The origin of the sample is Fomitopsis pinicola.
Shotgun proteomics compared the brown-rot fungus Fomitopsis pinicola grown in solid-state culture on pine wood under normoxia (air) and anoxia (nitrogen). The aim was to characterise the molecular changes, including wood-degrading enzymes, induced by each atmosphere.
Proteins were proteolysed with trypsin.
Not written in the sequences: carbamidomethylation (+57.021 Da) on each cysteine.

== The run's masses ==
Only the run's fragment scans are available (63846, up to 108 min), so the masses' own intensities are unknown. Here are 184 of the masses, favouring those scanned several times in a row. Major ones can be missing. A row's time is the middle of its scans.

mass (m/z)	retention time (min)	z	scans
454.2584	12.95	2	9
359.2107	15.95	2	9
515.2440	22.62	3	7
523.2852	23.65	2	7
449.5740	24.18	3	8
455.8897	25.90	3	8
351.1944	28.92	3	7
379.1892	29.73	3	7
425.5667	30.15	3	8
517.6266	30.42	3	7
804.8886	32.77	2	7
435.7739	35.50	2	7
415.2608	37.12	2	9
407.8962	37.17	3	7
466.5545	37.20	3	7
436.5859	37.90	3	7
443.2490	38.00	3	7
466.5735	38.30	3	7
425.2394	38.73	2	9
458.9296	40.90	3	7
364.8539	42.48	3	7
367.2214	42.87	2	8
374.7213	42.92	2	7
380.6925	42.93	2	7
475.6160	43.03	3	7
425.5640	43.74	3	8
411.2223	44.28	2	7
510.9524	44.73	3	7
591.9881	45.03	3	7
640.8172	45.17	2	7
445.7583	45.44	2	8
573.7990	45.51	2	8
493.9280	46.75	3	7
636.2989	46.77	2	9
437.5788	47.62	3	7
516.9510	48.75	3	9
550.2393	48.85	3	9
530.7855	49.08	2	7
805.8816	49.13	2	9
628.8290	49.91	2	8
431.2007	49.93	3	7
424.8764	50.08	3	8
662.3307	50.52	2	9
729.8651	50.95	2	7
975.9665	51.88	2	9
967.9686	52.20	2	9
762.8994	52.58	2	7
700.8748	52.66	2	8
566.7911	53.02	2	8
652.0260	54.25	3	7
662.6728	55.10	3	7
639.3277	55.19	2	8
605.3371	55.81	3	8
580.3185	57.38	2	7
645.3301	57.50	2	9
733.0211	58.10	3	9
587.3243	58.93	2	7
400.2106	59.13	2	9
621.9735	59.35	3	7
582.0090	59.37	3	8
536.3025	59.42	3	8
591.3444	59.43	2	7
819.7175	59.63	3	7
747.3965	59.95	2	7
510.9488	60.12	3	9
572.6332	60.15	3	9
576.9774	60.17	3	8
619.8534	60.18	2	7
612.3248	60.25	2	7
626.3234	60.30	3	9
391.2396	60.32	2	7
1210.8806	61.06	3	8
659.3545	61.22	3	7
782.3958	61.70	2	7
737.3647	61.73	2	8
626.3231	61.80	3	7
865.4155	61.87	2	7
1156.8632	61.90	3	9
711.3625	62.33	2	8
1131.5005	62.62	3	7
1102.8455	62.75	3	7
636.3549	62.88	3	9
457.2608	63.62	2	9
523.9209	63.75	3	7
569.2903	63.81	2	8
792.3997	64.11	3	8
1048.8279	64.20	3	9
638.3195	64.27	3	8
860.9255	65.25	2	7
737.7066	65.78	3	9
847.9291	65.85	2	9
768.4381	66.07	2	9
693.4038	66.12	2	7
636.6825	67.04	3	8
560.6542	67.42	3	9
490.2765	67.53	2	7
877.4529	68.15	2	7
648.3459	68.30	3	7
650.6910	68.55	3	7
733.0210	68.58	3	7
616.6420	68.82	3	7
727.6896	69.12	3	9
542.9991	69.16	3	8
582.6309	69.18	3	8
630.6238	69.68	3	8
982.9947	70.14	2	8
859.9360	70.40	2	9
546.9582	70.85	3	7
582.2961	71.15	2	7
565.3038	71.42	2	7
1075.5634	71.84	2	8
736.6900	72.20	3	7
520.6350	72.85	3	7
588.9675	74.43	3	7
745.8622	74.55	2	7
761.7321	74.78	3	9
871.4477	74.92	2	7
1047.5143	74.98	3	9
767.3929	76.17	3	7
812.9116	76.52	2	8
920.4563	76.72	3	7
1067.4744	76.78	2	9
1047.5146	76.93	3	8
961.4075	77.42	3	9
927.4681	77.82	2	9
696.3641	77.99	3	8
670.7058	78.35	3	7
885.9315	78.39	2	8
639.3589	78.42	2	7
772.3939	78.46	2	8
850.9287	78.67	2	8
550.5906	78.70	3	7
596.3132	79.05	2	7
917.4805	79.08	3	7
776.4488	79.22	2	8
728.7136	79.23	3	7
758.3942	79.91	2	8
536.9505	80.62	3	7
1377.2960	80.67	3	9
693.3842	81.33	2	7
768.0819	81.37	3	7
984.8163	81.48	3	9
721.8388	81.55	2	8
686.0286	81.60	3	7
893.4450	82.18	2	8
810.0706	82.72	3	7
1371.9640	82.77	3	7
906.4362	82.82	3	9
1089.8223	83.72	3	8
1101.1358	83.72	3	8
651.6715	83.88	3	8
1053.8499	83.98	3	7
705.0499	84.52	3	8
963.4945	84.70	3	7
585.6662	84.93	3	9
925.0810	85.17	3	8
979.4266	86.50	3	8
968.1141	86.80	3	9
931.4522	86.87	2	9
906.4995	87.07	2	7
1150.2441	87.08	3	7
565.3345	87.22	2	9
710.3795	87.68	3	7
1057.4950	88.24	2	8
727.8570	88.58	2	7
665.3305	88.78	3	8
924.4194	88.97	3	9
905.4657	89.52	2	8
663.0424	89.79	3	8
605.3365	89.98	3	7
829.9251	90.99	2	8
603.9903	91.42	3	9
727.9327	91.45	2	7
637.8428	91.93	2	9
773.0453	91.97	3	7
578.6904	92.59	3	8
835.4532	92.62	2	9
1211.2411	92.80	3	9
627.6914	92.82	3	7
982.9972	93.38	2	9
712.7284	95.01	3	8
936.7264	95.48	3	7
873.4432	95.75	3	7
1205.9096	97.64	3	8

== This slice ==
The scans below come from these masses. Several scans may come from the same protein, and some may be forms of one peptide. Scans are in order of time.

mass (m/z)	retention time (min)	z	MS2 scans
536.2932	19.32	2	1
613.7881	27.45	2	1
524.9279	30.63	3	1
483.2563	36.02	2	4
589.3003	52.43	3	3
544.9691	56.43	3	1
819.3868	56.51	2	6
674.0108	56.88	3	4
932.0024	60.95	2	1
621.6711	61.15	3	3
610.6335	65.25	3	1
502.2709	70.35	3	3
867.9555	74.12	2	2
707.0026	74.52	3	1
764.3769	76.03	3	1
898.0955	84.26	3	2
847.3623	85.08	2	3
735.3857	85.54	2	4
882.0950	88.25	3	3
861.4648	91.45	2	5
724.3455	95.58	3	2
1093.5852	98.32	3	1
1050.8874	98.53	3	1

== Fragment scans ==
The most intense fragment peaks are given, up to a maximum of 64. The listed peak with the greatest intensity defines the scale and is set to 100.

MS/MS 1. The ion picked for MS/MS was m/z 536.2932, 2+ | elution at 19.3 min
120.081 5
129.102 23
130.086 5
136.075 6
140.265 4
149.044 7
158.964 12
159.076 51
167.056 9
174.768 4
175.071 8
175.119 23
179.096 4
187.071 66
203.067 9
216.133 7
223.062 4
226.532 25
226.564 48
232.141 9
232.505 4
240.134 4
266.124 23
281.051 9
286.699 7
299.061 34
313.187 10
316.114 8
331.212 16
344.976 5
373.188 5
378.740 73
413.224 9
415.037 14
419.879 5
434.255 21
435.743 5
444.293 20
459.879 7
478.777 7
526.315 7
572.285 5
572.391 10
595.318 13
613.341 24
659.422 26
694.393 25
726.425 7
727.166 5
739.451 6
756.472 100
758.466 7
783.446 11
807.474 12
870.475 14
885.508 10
Candidate: DAEPSKLVGR
Match confidence: firm, 99%
Protein: Phosphoenolpyruvate carboxykinase (ATP) (FOMPIDRAFT_1117902, S8EDA9, Fomitopsis schrenkii)
Fragment matches:
y1: 175.119
y2: 232.141
y3: 331.212
y4: 444.293
y5: 572.391
y5++: 286.699
y6: 659.422
y7: 756.472
y7++: 378.740
y8: 885.508
y9++: 478.777
b2: 187.071
b3: 316.114
y7-NH3: 739.451
y8-H2O++: 434.255
a2: 159.076
SK internal: 216.133
PSK internal: 313.187

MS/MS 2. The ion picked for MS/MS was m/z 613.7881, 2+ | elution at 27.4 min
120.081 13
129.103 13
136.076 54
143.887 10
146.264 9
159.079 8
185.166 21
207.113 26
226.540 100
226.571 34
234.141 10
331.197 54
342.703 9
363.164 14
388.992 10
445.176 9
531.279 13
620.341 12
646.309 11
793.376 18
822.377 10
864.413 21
Candidate: YAQAFDAEPSK
Match confidence: firm, 99%
Protein: Phosphoenolpyruvate carboxykinase (ATP) (FOMPIDRAFT_1117902, S8EDA9, Fomitopsis schrenkii)
Fragment matches:
y2: 234.141
y3: 331.197
y5: 531.279
y6: 646.309
y7: 793.376
y8: 864.413
b3: 363.164
y1-H2O: 129.103
a2: 207.113
F immonium: 120.081
Y immonium: 136.076

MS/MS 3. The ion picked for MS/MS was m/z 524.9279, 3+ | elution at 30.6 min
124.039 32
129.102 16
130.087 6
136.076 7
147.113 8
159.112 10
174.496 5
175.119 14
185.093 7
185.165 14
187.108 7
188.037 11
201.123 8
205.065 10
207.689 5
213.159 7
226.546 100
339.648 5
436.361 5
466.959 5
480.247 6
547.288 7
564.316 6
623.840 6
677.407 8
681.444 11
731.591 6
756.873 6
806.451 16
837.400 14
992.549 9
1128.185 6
Candidate: GM(+15.99)SSTTSVEINFKR
Match confidence: good, 90%
Protein: Phosphoenolpyruvate carboxykinase (ATP) (FOMPIDRAFT_1117902, S8EDA9, Fomitopsis schrenkii)
Fragment matches:
y1: 175.119
y4: 564.316
y5: 677.407
y6: 806.451
y8: 992.549
b2: 205.065

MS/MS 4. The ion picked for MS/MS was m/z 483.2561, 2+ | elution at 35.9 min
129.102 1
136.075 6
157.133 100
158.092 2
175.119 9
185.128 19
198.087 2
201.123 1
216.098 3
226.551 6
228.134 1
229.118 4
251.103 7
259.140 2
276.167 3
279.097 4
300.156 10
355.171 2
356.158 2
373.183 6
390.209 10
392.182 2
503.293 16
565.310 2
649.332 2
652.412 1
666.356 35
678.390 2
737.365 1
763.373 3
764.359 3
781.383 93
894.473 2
Candidate: AIDYLNTR
Match confidence: firm, 99%
Protein: Phosphoenolpyruvate carboxykinase (ATP) (FOMPIDRAFT_1117902, S8EDA9, Fomitopsis schrenkii)
Fragment matches:
y1: 175.119
y2: 276.167
y3: 390.209
y4: 503.293
y5: 666.356
y6: 781.383
y7: 894.473
b2: 185.128
b3: 300.156
y1-NH3: 158.092
y2-NH3: 259.140
y3-NH3: 373.183
y5-NH3: 649.332
y6-H2O: 763.373
y6-NH3: 764.359
a2: 157.133
NT-H2O internal: 198.087
ID-CO internal: 201.123
NT internal: 216.098
LN internal: 228.134
ID internal: 229.118
DY-CO internal: 251.103
DY internal: 279.097
IDY internal: 392.182
Y immonium: 136.075

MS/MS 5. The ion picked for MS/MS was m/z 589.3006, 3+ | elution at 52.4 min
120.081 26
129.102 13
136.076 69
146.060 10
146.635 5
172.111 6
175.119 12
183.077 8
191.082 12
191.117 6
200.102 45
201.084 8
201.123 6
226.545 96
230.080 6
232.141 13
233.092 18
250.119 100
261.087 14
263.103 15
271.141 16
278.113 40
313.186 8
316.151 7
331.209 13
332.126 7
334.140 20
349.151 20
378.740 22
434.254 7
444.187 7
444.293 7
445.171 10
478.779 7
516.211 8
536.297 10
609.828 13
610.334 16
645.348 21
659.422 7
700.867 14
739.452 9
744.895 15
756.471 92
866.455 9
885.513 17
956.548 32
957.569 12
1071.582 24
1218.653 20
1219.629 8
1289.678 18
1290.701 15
Compared with scan 1, the neutral mass is about 694.31 Da heavier. Recurring here: that scan's y2, y3, y4, y6, y7, y7++, y8 and y9++.
Candidate: NYAQAFDAEPSKLVGR
Match confidence: firm, 99%
Protein: Phosphoenolpyruvate carboxykinase (ATP) (FOMPIDRAFT_1117902, S8EDA9, Fomitopsis schrenkii)
Fragment matches:
y1: 175.119
y2: 232.141
y3: 331.209
y4: 444.293
y6: 659.422
y7: 756.471
y7++: 378.740
y8: 885.513
y9: 956.548
y9++: 478.779
y10: 1071.582
y10++: 536.297
y11: 1218.653
y11++: 609.828
y12: 1289.678
y12++: 645.348
y14++: 744.895
b2: 278.113
b3: 349.151
y7-NH3: 739.452
y8-H2O++: 434.254
y13-NH3++: 700.867
b2-NH3: 261.087
b3-NH3: 332.126
a2: 250.119
AQ internal: 200.102
FD internal: 263.103
AQA internal: 271.141
PSK internal: 313.186
AFD internal: 334.140
F immonium: 120.081
Y immonium: 136.076
y11++ 13C: 610.334

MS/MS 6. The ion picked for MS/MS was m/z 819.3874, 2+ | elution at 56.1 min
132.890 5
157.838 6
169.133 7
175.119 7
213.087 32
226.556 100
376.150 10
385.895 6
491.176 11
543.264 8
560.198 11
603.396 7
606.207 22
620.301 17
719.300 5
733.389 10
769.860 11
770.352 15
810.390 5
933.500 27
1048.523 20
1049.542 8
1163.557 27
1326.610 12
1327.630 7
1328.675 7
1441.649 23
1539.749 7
Candidate: VPDYDDISITENTR
Match confidence: firm, 99%
Protein: Phosphoenolpyruvate carboxykinase (ATP) (FOMPIDRAFT_1117902, S8EDA9, Fomitopsis schrenkii)
Fragment matches:
y1: 175.119
y5: 620.301
y6: 733.389
y8: 933.500
y9: 1048.523
y10: 1163.557
y11: 1326.610
y12: 1441.649
y13++: 769.860
a2: 169.133
prec-H2O++: 810.390
PDY internal: 376.150
PDYD internal: 491.176
PDYDD internal: 606.207

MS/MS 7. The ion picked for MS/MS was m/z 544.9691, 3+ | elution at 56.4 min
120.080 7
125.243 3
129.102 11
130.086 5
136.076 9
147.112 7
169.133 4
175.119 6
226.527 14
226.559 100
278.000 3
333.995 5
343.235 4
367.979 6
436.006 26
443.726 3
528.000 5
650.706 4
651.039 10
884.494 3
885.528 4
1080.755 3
Candidate: KGVFSVMHYLQPVK
Match confidence: good, 90%
Protein: Phosphoenolpyruvate carboxykinase (ATP) (FOMPIDRAFT_1117902, S8EDA9, Fomitopsis schrenkii)
Fragment matches:
y1: 147.112
y3: 343.235
y7: 884.494
b8++: 443.726
y1-H2O: 129.102
y1-NH3: 130.086
F immonium: 120.080
Y immonium: 136.076

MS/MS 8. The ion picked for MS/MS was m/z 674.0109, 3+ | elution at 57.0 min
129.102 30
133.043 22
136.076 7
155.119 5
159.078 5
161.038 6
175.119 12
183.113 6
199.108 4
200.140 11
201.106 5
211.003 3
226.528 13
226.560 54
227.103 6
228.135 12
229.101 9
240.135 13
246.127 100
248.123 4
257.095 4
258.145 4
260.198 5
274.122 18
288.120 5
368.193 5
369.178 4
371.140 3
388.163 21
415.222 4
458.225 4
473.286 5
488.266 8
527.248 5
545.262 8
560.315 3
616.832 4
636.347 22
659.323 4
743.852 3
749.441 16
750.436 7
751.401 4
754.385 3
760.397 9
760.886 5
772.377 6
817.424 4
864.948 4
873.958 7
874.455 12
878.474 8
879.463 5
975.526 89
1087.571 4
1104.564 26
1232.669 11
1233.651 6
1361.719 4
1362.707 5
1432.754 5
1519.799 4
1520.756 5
Candidate: CINLSAEKEPEIYNAIR
Match confidence: firm, 99%
Protein: Phosphoenolpyruvate carboxykinase (ATP) (FOMPIDRAFT_1117902, S8EDA9, Fomitopsis schrenkii)
Fragment matches:
y1: 175.119
y4: 473.286
y5: 636.347
y6: 749.441
y7: 878.474
y8: 975.526
y8++: 488.266
y9: 1104.564
y10: 1232.669
y10++: 616.832
y11: 1361.719
y12: 1432.754
y13: 1519.799
y13++: 760.397
y15++: 873.958
b2: 274.122
b3: 388.163
b6: 659.323
y15-H2O++: 864.948
b3-NH3: 371.140
a1: 133.043
a2: 246.127
SA internal: 159.078
EP-CO internal: 199.108
IN-CO internal: 200.140
EP internal: 227.103
IN internal: 228.135
EK-H2O internal: 240.135
EK internal: 258.145
SAE internal: 288.120
AEKE internal: 458.225
Y immonium: 136.076
y15++ 13C: 874.455

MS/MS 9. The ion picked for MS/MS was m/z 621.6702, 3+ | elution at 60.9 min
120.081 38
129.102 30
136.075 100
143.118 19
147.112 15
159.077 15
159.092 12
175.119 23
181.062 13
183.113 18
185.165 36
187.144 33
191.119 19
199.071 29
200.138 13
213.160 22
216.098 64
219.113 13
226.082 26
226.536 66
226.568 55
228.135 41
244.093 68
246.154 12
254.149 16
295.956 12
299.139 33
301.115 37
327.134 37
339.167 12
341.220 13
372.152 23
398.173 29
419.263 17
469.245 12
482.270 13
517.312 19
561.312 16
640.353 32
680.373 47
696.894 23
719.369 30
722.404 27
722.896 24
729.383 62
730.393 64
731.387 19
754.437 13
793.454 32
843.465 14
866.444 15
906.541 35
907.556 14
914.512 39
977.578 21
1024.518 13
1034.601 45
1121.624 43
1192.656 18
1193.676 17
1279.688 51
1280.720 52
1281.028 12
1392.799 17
Candidate: NEGAVISASGALINFSGKK
Match confidence: firm, 99%
Protein: Phosphoenolpyruvate carboxykinase (ATP) (FOMPIDRAFT_1117902, S8EDA9, Fomitopsis schrenkii)
Fragment matches:
y1: 147.112
y4: 419.263
y6: 680.373
y7: 793.454
y8: 906.541
y9: 977.578
y10: 1034.601
y11: 1121.624
y11++: 561.312
y12: 1192.656
y13: 1279.688
y13++: 640.353
y14: 1392.799
y14++: 696.894
b2: 244.093
b3: 301.115
b4: 372.152
y1-H2O: 129.102
b2-H2O: 226.082
a2: 216.098
GAV internal: 228.135
LIN internal: 341.220
F immonium: 120.081

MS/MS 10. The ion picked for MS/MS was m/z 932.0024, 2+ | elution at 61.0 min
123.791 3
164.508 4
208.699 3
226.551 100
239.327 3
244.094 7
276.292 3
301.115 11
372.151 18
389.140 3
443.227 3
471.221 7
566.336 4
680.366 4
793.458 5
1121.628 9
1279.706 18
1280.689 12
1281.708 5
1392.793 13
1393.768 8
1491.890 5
Same neutral mass as scan 9, at another charge and at about the same time. Recurring here: scan 9's b2, b3, b4, y6, y7, y11, y13 and y14.
Candidate: NEGAVISASGALINFSGKK
Match confidence: firm, 99%
Protein: Phosphoenolpyruvate carboxykinase (ATP) (FOMPIDRAFT_1117902, S8EDA9, Fomitopsis schrenkii)
Fragment matches:
y5: 566.336
y6: 680.366
y7: 793.458
y11: 1121.628
y13: 1279.706
y14: 1392.793
b2: 244.094
b3: 301.115
b4: 372.151
b5: 471.221
a5: 443.227

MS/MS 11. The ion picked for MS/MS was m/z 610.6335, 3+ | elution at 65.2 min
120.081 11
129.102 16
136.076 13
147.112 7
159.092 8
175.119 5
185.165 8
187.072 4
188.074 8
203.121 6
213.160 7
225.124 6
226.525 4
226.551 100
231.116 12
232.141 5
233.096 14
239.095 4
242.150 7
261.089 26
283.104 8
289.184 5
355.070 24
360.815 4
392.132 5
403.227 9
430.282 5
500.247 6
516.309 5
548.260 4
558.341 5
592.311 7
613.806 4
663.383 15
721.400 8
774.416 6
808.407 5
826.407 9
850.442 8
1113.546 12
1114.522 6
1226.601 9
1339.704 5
Candidate: MEMVILGTEYAGEMKK
Match confidence: firm, 99%
Protein: Phosphoenolpyruvate carboxykinase (ATP) (FOMPIDRAFT_1117902, S8EDA9, Fomitopsis schrenkii)
Fragment matches:
y1: 147.112
y5: 592.311
y7: 826.407
y10: 1113.546
y11: 1226.601
y11++: 613.806
y12: 1339.704
b2: 261.089
b3: 392.132
y1-H2O: 129.102
y7-H2O: 808.407
y10-H2O++: 548.260
a2: 233.096
Y immonium: 136.076

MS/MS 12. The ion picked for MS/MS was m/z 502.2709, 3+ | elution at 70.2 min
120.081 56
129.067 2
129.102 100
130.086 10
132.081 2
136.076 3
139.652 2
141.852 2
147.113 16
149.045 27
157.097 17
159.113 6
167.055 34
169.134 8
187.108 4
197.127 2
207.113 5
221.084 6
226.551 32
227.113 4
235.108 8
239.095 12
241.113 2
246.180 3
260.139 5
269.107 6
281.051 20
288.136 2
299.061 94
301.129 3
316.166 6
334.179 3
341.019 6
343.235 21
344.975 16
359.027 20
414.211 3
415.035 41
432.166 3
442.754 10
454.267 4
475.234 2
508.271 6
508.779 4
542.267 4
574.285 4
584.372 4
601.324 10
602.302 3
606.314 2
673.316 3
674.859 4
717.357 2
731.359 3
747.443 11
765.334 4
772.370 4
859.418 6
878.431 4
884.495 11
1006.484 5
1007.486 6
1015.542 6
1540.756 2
Against scan 7, the neutral mass is about 128.09 Da lighter. Recurring here: scan 7's y1, y3 and y7.
Candidate: GVFSVMHYLQPVK
Match confidence: firm, 99%
Protein: Phosphoenolpyruvate carboxykinase (ATP) (FOMPIDRAFT_1117902, S8EDA9, Fomitopsis schrenkii)
Fragment matches:
y1: 147.113
y2: 246.180
y3: 343.235
y5: 584.372
y6: 747.443
y7: 884.495
y7++: 442.754
y8: 1015.542
y8++: 508.271
y10++: 601.324
y11++: 674.859
b2: 157.097
y1-NH3: 130.086
y4-NH3: 454.267
a2: 129.102
VFS-H2O internal: 316.166
VFS internal: 334.179
HYL internal: 414.211
F immonium: 120.081
Y immonium: 136.076

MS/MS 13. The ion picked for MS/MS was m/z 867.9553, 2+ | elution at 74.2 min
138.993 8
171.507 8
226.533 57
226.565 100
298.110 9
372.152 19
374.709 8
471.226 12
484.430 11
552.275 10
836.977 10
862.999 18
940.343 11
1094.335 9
Against scan 10, the neutral mass is about 128.09 Da lighter. Recurring here: that scan's b4 and b5. Moved by the same mass: that scan's y6 to 552.275 (y5 here).
Candidate: NEGAVISASGALINFSGK
Match confidence: tentative, 60%
Protein: Phosphoenolpyruvate carboxykinase (ATP) (FOMPIDRAFT_1117902, S8EDA9, Fomitopsis schrenkii), if the peptide is right
Fragment matches:
y5: 552.275
b4: 372.152
b5: 471.226

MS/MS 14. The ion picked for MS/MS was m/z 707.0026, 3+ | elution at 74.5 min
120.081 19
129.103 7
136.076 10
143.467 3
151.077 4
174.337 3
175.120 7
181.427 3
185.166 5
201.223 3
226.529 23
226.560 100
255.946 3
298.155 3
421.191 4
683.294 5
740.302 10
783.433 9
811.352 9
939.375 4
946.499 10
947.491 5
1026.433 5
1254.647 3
Candidate: LVGRDLEYFSQAGFDMDR
Match confidence: good, 90%
Protein: Phosphoenolpyruvate carboxykinase (ATP) (FOMPIDRAFT_1117902, S8EDA9, Fomitopsis schrenkii)
Fragment matches:
y1: 175.120
y3: 421.191
y5: 683.294
y6: 740.302
y7: 811.352
y9: 1026.433
b7: 783.433
b8: 946.499
a2: 185.166
F immonium: 120.081
Y immonium: 136.076

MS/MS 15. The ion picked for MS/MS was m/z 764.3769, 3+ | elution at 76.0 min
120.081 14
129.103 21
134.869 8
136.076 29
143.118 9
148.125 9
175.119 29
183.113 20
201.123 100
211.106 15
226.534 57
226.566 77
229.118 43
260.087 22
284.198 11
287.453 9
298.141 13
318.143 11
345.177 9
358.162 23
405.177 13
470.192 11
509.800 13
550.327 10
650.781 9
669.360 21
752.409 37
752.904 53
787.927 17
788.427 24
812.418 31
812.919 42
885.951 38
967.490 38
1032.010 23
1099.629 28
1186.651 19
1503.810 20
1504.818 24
Candidate: DLEYFSQAGFDMDRISIKR
Match confidence: good, 90%
Protein: Phosphoenolpyruvate carboxykinase (ATP) (FOMPIDRAFT_1117902, S8EDA9, Fomitopsis schrenkii)
Fragment matches:
y1: 175.119
y8++: 509.800
y11++: 669.360
y14++: 812.418
y15++: 885.951
y16++: 967.490
y17++: 1032.010
b2: 229.118
b3: 358.162
b2-H2O: 211.106
a2: 201.123
F immonium: 120.081
Y immonium: 136.076
y14++ 13C: 812.919

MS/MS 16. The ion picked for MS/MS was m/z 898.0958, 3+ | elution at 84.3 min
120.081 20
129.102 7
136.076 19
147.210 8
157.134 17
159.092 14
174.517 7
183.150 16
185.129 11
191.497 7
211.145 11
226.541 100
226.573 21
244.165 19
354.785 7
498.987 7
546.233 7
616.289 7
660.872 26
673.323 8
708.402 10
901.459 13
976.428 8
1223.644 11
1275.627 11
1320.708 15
Candidate: AIDYLNTRDNVYVFDGYAGWDPK
Match confidence: tentative, 60%
Protein: Phosphoenolpyruvate carboxykinase (ATP) (FOMPIDRAFT_1117902, S8EDA9, Fomitopsis schrenkii), if the peptide is right
Fragment matches:
y2: 244.165
y6: 673.323
b2: 185.129
b11: 1275.627
y1-H2O: 129.102
a2: 157.134
F immonium: 120.081
Y immonium: 136.076
W immonium: 159.092

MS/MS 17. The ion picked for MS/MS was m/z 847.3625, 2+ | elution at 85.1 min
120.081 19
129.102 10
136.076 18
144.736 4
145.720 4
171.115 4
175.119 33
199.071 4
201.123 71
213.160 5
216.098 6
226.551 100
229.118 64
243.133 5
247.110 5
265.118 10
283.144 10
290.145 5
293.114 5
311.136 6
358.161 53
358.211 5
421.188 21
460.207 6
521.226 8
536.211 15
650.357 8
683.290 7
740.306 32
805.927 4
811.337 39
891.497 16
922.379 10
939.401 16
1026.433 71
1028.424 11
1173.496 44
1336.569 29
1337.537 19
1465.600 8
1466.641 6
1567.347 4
Compared with scan 14, this peptide measures about 425.28 Da lighter. Recurring here: scan 14's y1, y3, y5, y6, y7 and y9. Shifted by that mass: scan 14's b7 to 358.161 (b3 here), b8 to 521.226 (b4 here).
Candidate: DLEYFSQAGFDMDR
Match confidence: firm, 99%
Protein: Phosphoenolpyruvate carboxykinase (ATP) (FOMPIDRAFT_1117902, S8EDA9, Fomitopsis schrenkii)
Fragment matches:
y1: 175.119
y2: 290.145
y3: 421.188
y4: 536.211
y5: 683.290
y6: 740.306
y7: 811.337
y8: 939.401
y9: 1026.433
y10: 1173.496
y11: 1336.569
y12: 1465.600
b2: 229.118
b3: 358.161
b4: 521.226
y8-NH3: 922.379
a2: 201.123
SQ internal: 216.098
LE internal: 243.133
EY-CO internal: 265.118
EY internal: 293.114
F immonium: 120.081
Y immonium: 136.076

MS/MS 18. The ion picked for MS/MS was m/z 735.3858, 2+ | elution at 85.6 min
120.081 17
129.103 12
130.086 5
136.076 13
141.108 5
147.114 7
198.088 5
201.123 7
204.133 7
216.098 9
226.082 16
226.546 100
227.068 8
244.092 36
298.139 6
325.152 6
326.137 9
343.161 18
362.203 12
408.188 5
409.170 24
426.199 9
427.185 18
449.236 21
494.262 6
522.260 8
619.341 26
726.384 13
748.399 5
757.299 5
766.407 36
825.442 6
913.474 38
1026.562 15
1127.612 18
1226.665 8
Candidate: QDVTLFFGLSGTGK
Match confidence: firm, 99%
Protein: Phosphoenolpyruvate carboxykinase (ATP) (FOMPIDRAFT_1117902, S8EDA9, Fomitopsis schrenkii)
Fragment matches:
y1: 147.114
y2: 204.133
y4: 362.203
y5: 449.236
y7: 619.341
y8: 766.407
y9: 913.474
y10: 1026.562
y11: 1127.612
y12: 1226.665
b2: 244.092
b3: 343.161
y1-H2O: 129.103
y1-NH3: 130.086
y8-H2O: 748.399
b2-H2O: 226.082
b2-NH3: 227.068
b3-H2O: 325.152
b3-NH3: 326.137
b4-H2O: 426.199
b4-NH3: 427.185
a2: 216.098
prec-H2O++: 726.384
VT internal: 201.123
F immonium: 120.081

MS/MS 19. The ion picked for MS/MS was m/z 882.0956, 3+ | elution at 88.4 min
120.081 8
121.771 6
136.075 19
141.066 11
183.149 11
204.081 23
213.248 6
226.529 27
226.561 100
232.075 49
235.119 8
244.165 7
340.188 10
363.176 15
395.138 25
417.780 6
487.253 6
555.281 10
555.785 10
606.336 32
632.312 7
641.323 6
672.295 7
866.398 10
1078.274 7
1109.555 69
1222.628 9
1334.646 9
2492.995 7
Candidate: CAYPIEFIDNAQIPCFVPHQPK
Match confidence: good, 90%
Protein: Phosphoenolpyruvate carboxykinase (ATP) (FOMPIDRAFT_1117902, S8EDA9, Fomitopsis schrenkii)
Fragment matches:
y2: 244.165
y5: 606.336
y9: 1109.555
y9++: 555.281
y10: 1222.628
b2: 232.075
b3: 395.138
a2: 204.081
PH internal: 235.119
PIE internal: 340.188
PHQ internal: 363.176
PIEF internal: 487.253
F immonium: 120.081
Y immonium: 136.075
y9++ 13C: 555.785

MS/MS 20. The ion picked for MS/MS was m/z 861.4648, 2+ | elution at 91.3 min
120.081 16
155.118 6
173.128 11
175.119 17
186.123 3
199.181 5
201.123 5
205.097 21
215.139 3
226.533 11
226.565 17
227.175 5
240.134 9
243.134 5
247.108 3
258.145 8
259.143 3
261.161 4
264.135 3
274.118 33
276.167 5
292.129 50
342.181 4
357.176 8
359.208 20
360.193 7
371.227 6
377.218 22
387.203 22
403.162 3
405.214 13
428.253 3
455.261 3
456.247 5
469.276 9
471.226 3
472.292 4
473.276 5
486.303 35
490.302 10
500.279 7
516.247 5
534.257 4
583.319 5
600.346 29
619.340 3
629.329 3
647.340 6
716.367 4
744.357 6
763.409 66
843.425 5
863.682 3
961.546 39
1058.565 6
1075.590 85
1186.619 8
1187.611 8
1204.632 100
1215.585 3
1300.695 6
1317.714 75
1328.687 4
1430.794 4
Candidate: FGSILENVVYNPLTR
Match confidence: firm, 99%
Protein: Phosphoenolpyruvate carboxykinase (ATP) (FOMPIDRAFT_1117902, S8EDA9, Fomitopsis schrenkii)
Fragment matches:
y1: 175.119
y2: 276.167
y4: 486.303
y5: 600.346
y6: 763.409
y8: 961.546
y9: 1075.590
y10: 1204.632
y11: 1317.714
y12: 1430.794
b2: 205.097
b3: 292.129
b4: 405.214
b6: 647.340
y2-NH3: 259.143
y4-NH3: 469.276
y5-NH3: 583.319
y9-NH3: 1058.565
y10-H2O: 1186.619
y10-NH3: 1187.611
y11-NH3: 1300.695
b3-H2O: 274.118
b4-H2O: 387.203
b6-H2O: 629.329
b7-NH3: 744.357
b8-NH3: 843.425
a3: 264.135
a4: 377.218
SI-CO internal: 173.128
IL-CO internal: 199.181
SI internal: 201.123
LT internal: 215.139
IL internal: 227.175
GSI-H2O internal: 240.134
LE internal: 243.134
GSI internal: 258.145
LEN internal: 357.176
GSIL internal: 371.227
LENV internal: 456.247
F immonium: 120.081

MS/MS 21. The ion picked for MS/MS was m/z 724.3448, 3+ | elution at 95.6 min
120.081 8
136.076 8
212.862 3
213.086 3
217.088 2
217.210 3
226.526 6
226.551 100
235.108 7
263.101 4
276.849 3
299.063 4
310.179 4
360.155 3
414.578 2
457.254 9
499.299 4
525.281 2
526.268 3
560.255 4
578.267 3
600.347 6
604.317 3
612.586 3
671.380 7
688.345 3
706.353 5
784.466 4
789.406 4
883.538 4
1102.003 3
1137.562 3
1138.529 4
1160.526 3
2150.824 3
Candidate: DFGEPDFIIYNAGQFPANR
Match confidence: good, 90%
Protein: Phosphoenolpyruvate carboxykinase (ATP) (FOMPIDRAFT_1117902, S8EDA9, Fomitopsis schrenkii)
Fragment matches:
y4: 457.254
y5: 604.317
y7: 789.406
y10: 1137.562
b2: 263.101
a2: 235.108
F immonium: 120.081
Y immonium: 136.076

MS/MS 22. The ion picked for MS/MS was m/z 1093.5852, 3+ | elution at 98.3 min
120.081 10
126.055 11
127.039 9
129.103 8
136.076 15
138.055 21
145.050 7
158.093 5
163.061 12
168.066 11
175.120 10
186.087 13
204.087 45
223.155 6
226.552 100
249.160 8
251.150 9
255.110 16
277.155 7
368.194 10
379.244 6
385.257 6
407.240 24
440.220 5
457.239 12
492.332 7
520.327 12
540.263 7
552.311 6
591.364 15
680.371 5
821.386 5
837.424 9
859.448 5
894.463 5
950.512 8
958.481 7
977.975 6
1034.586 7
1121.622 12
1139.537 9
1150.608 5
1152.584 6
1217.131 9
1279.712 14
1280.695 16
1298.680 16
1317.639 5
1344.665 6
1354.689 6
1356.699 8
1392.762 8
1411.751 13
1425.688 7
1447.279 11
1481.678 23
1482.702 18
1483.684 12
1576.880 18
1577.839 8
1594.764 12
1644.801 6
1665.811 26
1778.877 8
Relative to scan 10, this peptide measures about 1415.74 Da heavier. Shared peaks include that scan's y6, y11 and y13.
Candidate: NASIALLYEDAVRNEGAVISASGALINFSGKK
Match confidence: good, 90%
Protein: Phosphoenolpyruvate carboxykinase (ATP) (FOMPIDRAFT_1117902, S8EDA9, Fomitopsis schrenkii)
Fragment matches:
y6: 680.371
y10: 1034.586
y11: 1121.622
y13: 1279.712
y14: 1392.762
y24++: 1217.131
y25++: 1298.680
y27++: 1411.751
y28++: 1447.279
b2: 186.087
b5: 457.239
b17++: 894.463
y1-H2O: 129.103
b3-H2O: 255.110
b4-H2O: 368.194
b5-NH3: 440.220
b6-H2O: 552.311
b9-NH3: 958.481
a2: 158.093
F immonium: 120.081
Y immonium: 136.076

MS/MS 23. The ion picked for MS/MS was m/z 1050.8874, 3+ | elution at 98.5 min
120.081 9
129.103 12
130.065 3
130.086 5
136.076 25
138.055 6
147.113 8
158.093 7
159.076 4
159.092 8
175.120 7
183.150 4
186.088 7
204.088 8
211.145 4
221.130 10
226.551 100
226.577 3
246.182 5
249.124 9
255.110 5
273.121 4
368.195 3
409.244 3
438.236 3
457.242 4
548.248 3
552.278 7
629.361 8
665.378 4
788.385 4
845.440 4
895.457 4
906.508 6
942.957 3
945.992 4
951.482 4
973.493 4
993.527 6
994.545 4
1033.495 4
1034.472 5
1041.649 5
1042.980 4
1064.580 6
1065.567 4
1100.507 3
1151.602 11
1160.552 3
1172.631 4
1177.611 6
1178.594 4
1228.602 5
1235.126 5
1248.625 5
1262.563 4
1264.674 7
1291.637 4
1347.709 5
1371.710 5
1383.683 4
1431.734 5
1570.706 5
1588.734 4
Against scan 22, this peptide measures about 128.09 Da lighter. The peaks in common include scan 22's b2 and b5. Shifted by that mass: scan 22's y6 to 552.278 (y5 here), y10 to 906.508 (y9 here), y11 to 993.527 (y10 here), y13 to 1151.602 (y12 here), y14 to 1264.674 (y13 here).
Candidate: NASIALLYEDAVRNEGAVISASGALINFSGK
Match confidence: good, 90%
Protein: Phosphoenolpyruvate carboxykinase (ATP) (FOMPIDRAFT_1117902, S8EDA9, Fomitopsis schrenkii)
Fragment matches:
y1: 147.113
y4: 438.236
y5: 552.278
y9: 906.508
y10: 993.527
y11: 1064.580
y12: 1151.602
y13: 1264.674
y19++: 945.992
y26++: 1347.709
b2: 186.088
b3: 273.121
b5: 457.242
y1-H2O: 129.103
y1-NH3: 130.086
b3-H2O: 255.110
b4-H2O: 368.195
b24-NH3++: 1178.594
b25-NH3++: 1235.126
a2: 158.093
F immonium: 120.081
Y immonium: 136.076

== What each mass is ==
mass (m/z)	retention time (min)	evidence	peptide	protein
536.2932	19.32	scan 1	DAEPSKLVGR	Phosphoenolpyruvate carboxykinase (ATP) (S8EDA9)
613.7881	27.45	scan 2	YAQAFDAEPSK	Phosphoenolpyruvate carboxykinase (ATP) (S8EDA9)
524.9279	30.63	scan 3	GM(+15.99)SSTTSVEINFKR	Phosphoenolpyruvate carboxykinase (ATP) (S8EDA9)
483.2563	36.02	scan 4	AIDYLNTR	Phosphoenolpyruvate carboxykinase (ATP) (S8EDA9)
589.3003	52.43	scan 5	NYAQAFDAEPSKLVGR	Phosphoenolpyruvate carboxykinase (ATP) (S8EDA9)
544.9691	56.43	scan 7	KGVFSVMHYLQPVK	Phosphoenolpyruvate carboxykinase (ATP) (S8EDA9)
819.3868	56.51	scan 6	VPDYDDISITENTR	Phosphoenolpyruvate carboxykinase (ATP) (S8EDA9)
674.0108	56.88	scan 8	CINLSAEKEPEIYNAIR	Phosphoenolpyruvate carboxykinase (ATP) (S8EDA9)
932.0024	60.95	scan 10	NEGAVISASGALINFSGKK	Phosphoenolpyruvate carboxykinase (ATP) (S8EDA9)
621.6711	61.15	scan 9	NEGAVISASGALINFSGKK	Phosphoenolpyruvate carboxykinase (ATP) (S8EDA9)
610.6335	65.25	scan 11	MEMVILGTEYAGEMKK	Phosphoenolpyruvate carboxykinase (ATP) (S8EDA9)
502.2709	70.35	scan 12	GVFSVMHYLQPVK	Phosphoenolpyruvate carboxykinase (ATP) (S8EDA9)
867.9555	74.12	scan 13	NEGAVISASGALINFSGK (uncertain)	Phosphoenolpyruvate carboxykinase (ATP) (S8EDA9), if the peptide is right
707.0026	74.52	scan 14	LVGRDLEYFSQAGFDMDR	Phosphoenolpyruvate carboxykinase (ATP) (S8EDA9)
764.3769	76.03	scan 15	DLEYFSQAGFDMDRISIKR	Phosphoenolpyruvate carboxykinase (ATP) (S8EDA9)
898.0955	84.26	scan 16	AIDYLNTRDNVYVFDGYAGWDPK (uncertain)	Phosphoenolpyruvate carboxykinase (ATP) (S8EDA9), if the peptide is right
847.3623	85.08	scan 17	DLEYFSQAGFDMDR	Phosphoenolpyruvate carboxykinase (ATP) (S8EDA9)
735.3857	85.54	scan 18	QDVTLFFGLSGTGK	Phosphoenolpyruvate carboxykinase (ATP) (S8EDA9)
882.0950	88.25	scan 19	CAYPIEFIDNAQIPCFVPHQPK	Phosphoenolpyruvate carboxykinase (ATP) (S8EDA9)
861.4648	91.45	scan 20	FGSILENVVYNPLTR	Phosphoenolpyruvate carboxykinase (ATP) (S8EDA9)
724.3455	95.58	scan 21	DFGEPDFIIYNAGQFPANR	Phosphoenolpyruvate carboxykinase (ATP) (S8EDA9)
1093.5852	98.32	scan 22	NASIALLYEDAVRNEGAVISASGALINFSGKK	Phosphoenolpyruvate carboxykinase (ATP) (S8EDA9)
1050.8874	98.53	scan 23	NASIALLYEDAVRNEGAVISASGALINFSGK	Phosphoenolpyruvate carboxykinase (ATP) (S8EDA9)

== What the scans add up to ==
- Scans 1, 2, 3, 4, 5, 6, 7, 8, 9, 10, 11, 12, 14, 15, 17, 18, 19, 20, 21, 22 and 23: 20 peptides of Phosphoenolpyruvate carboxykinase (ATP) (FOMPIDRAFT_1117902, S8EDA9, Fomitopsis schrenkii). These scans cover residues 16-82, 123-130, 177-195, 199-241, 258-271 and 306-373 of its 562 residues. Scans 13 and 16 may belong here too.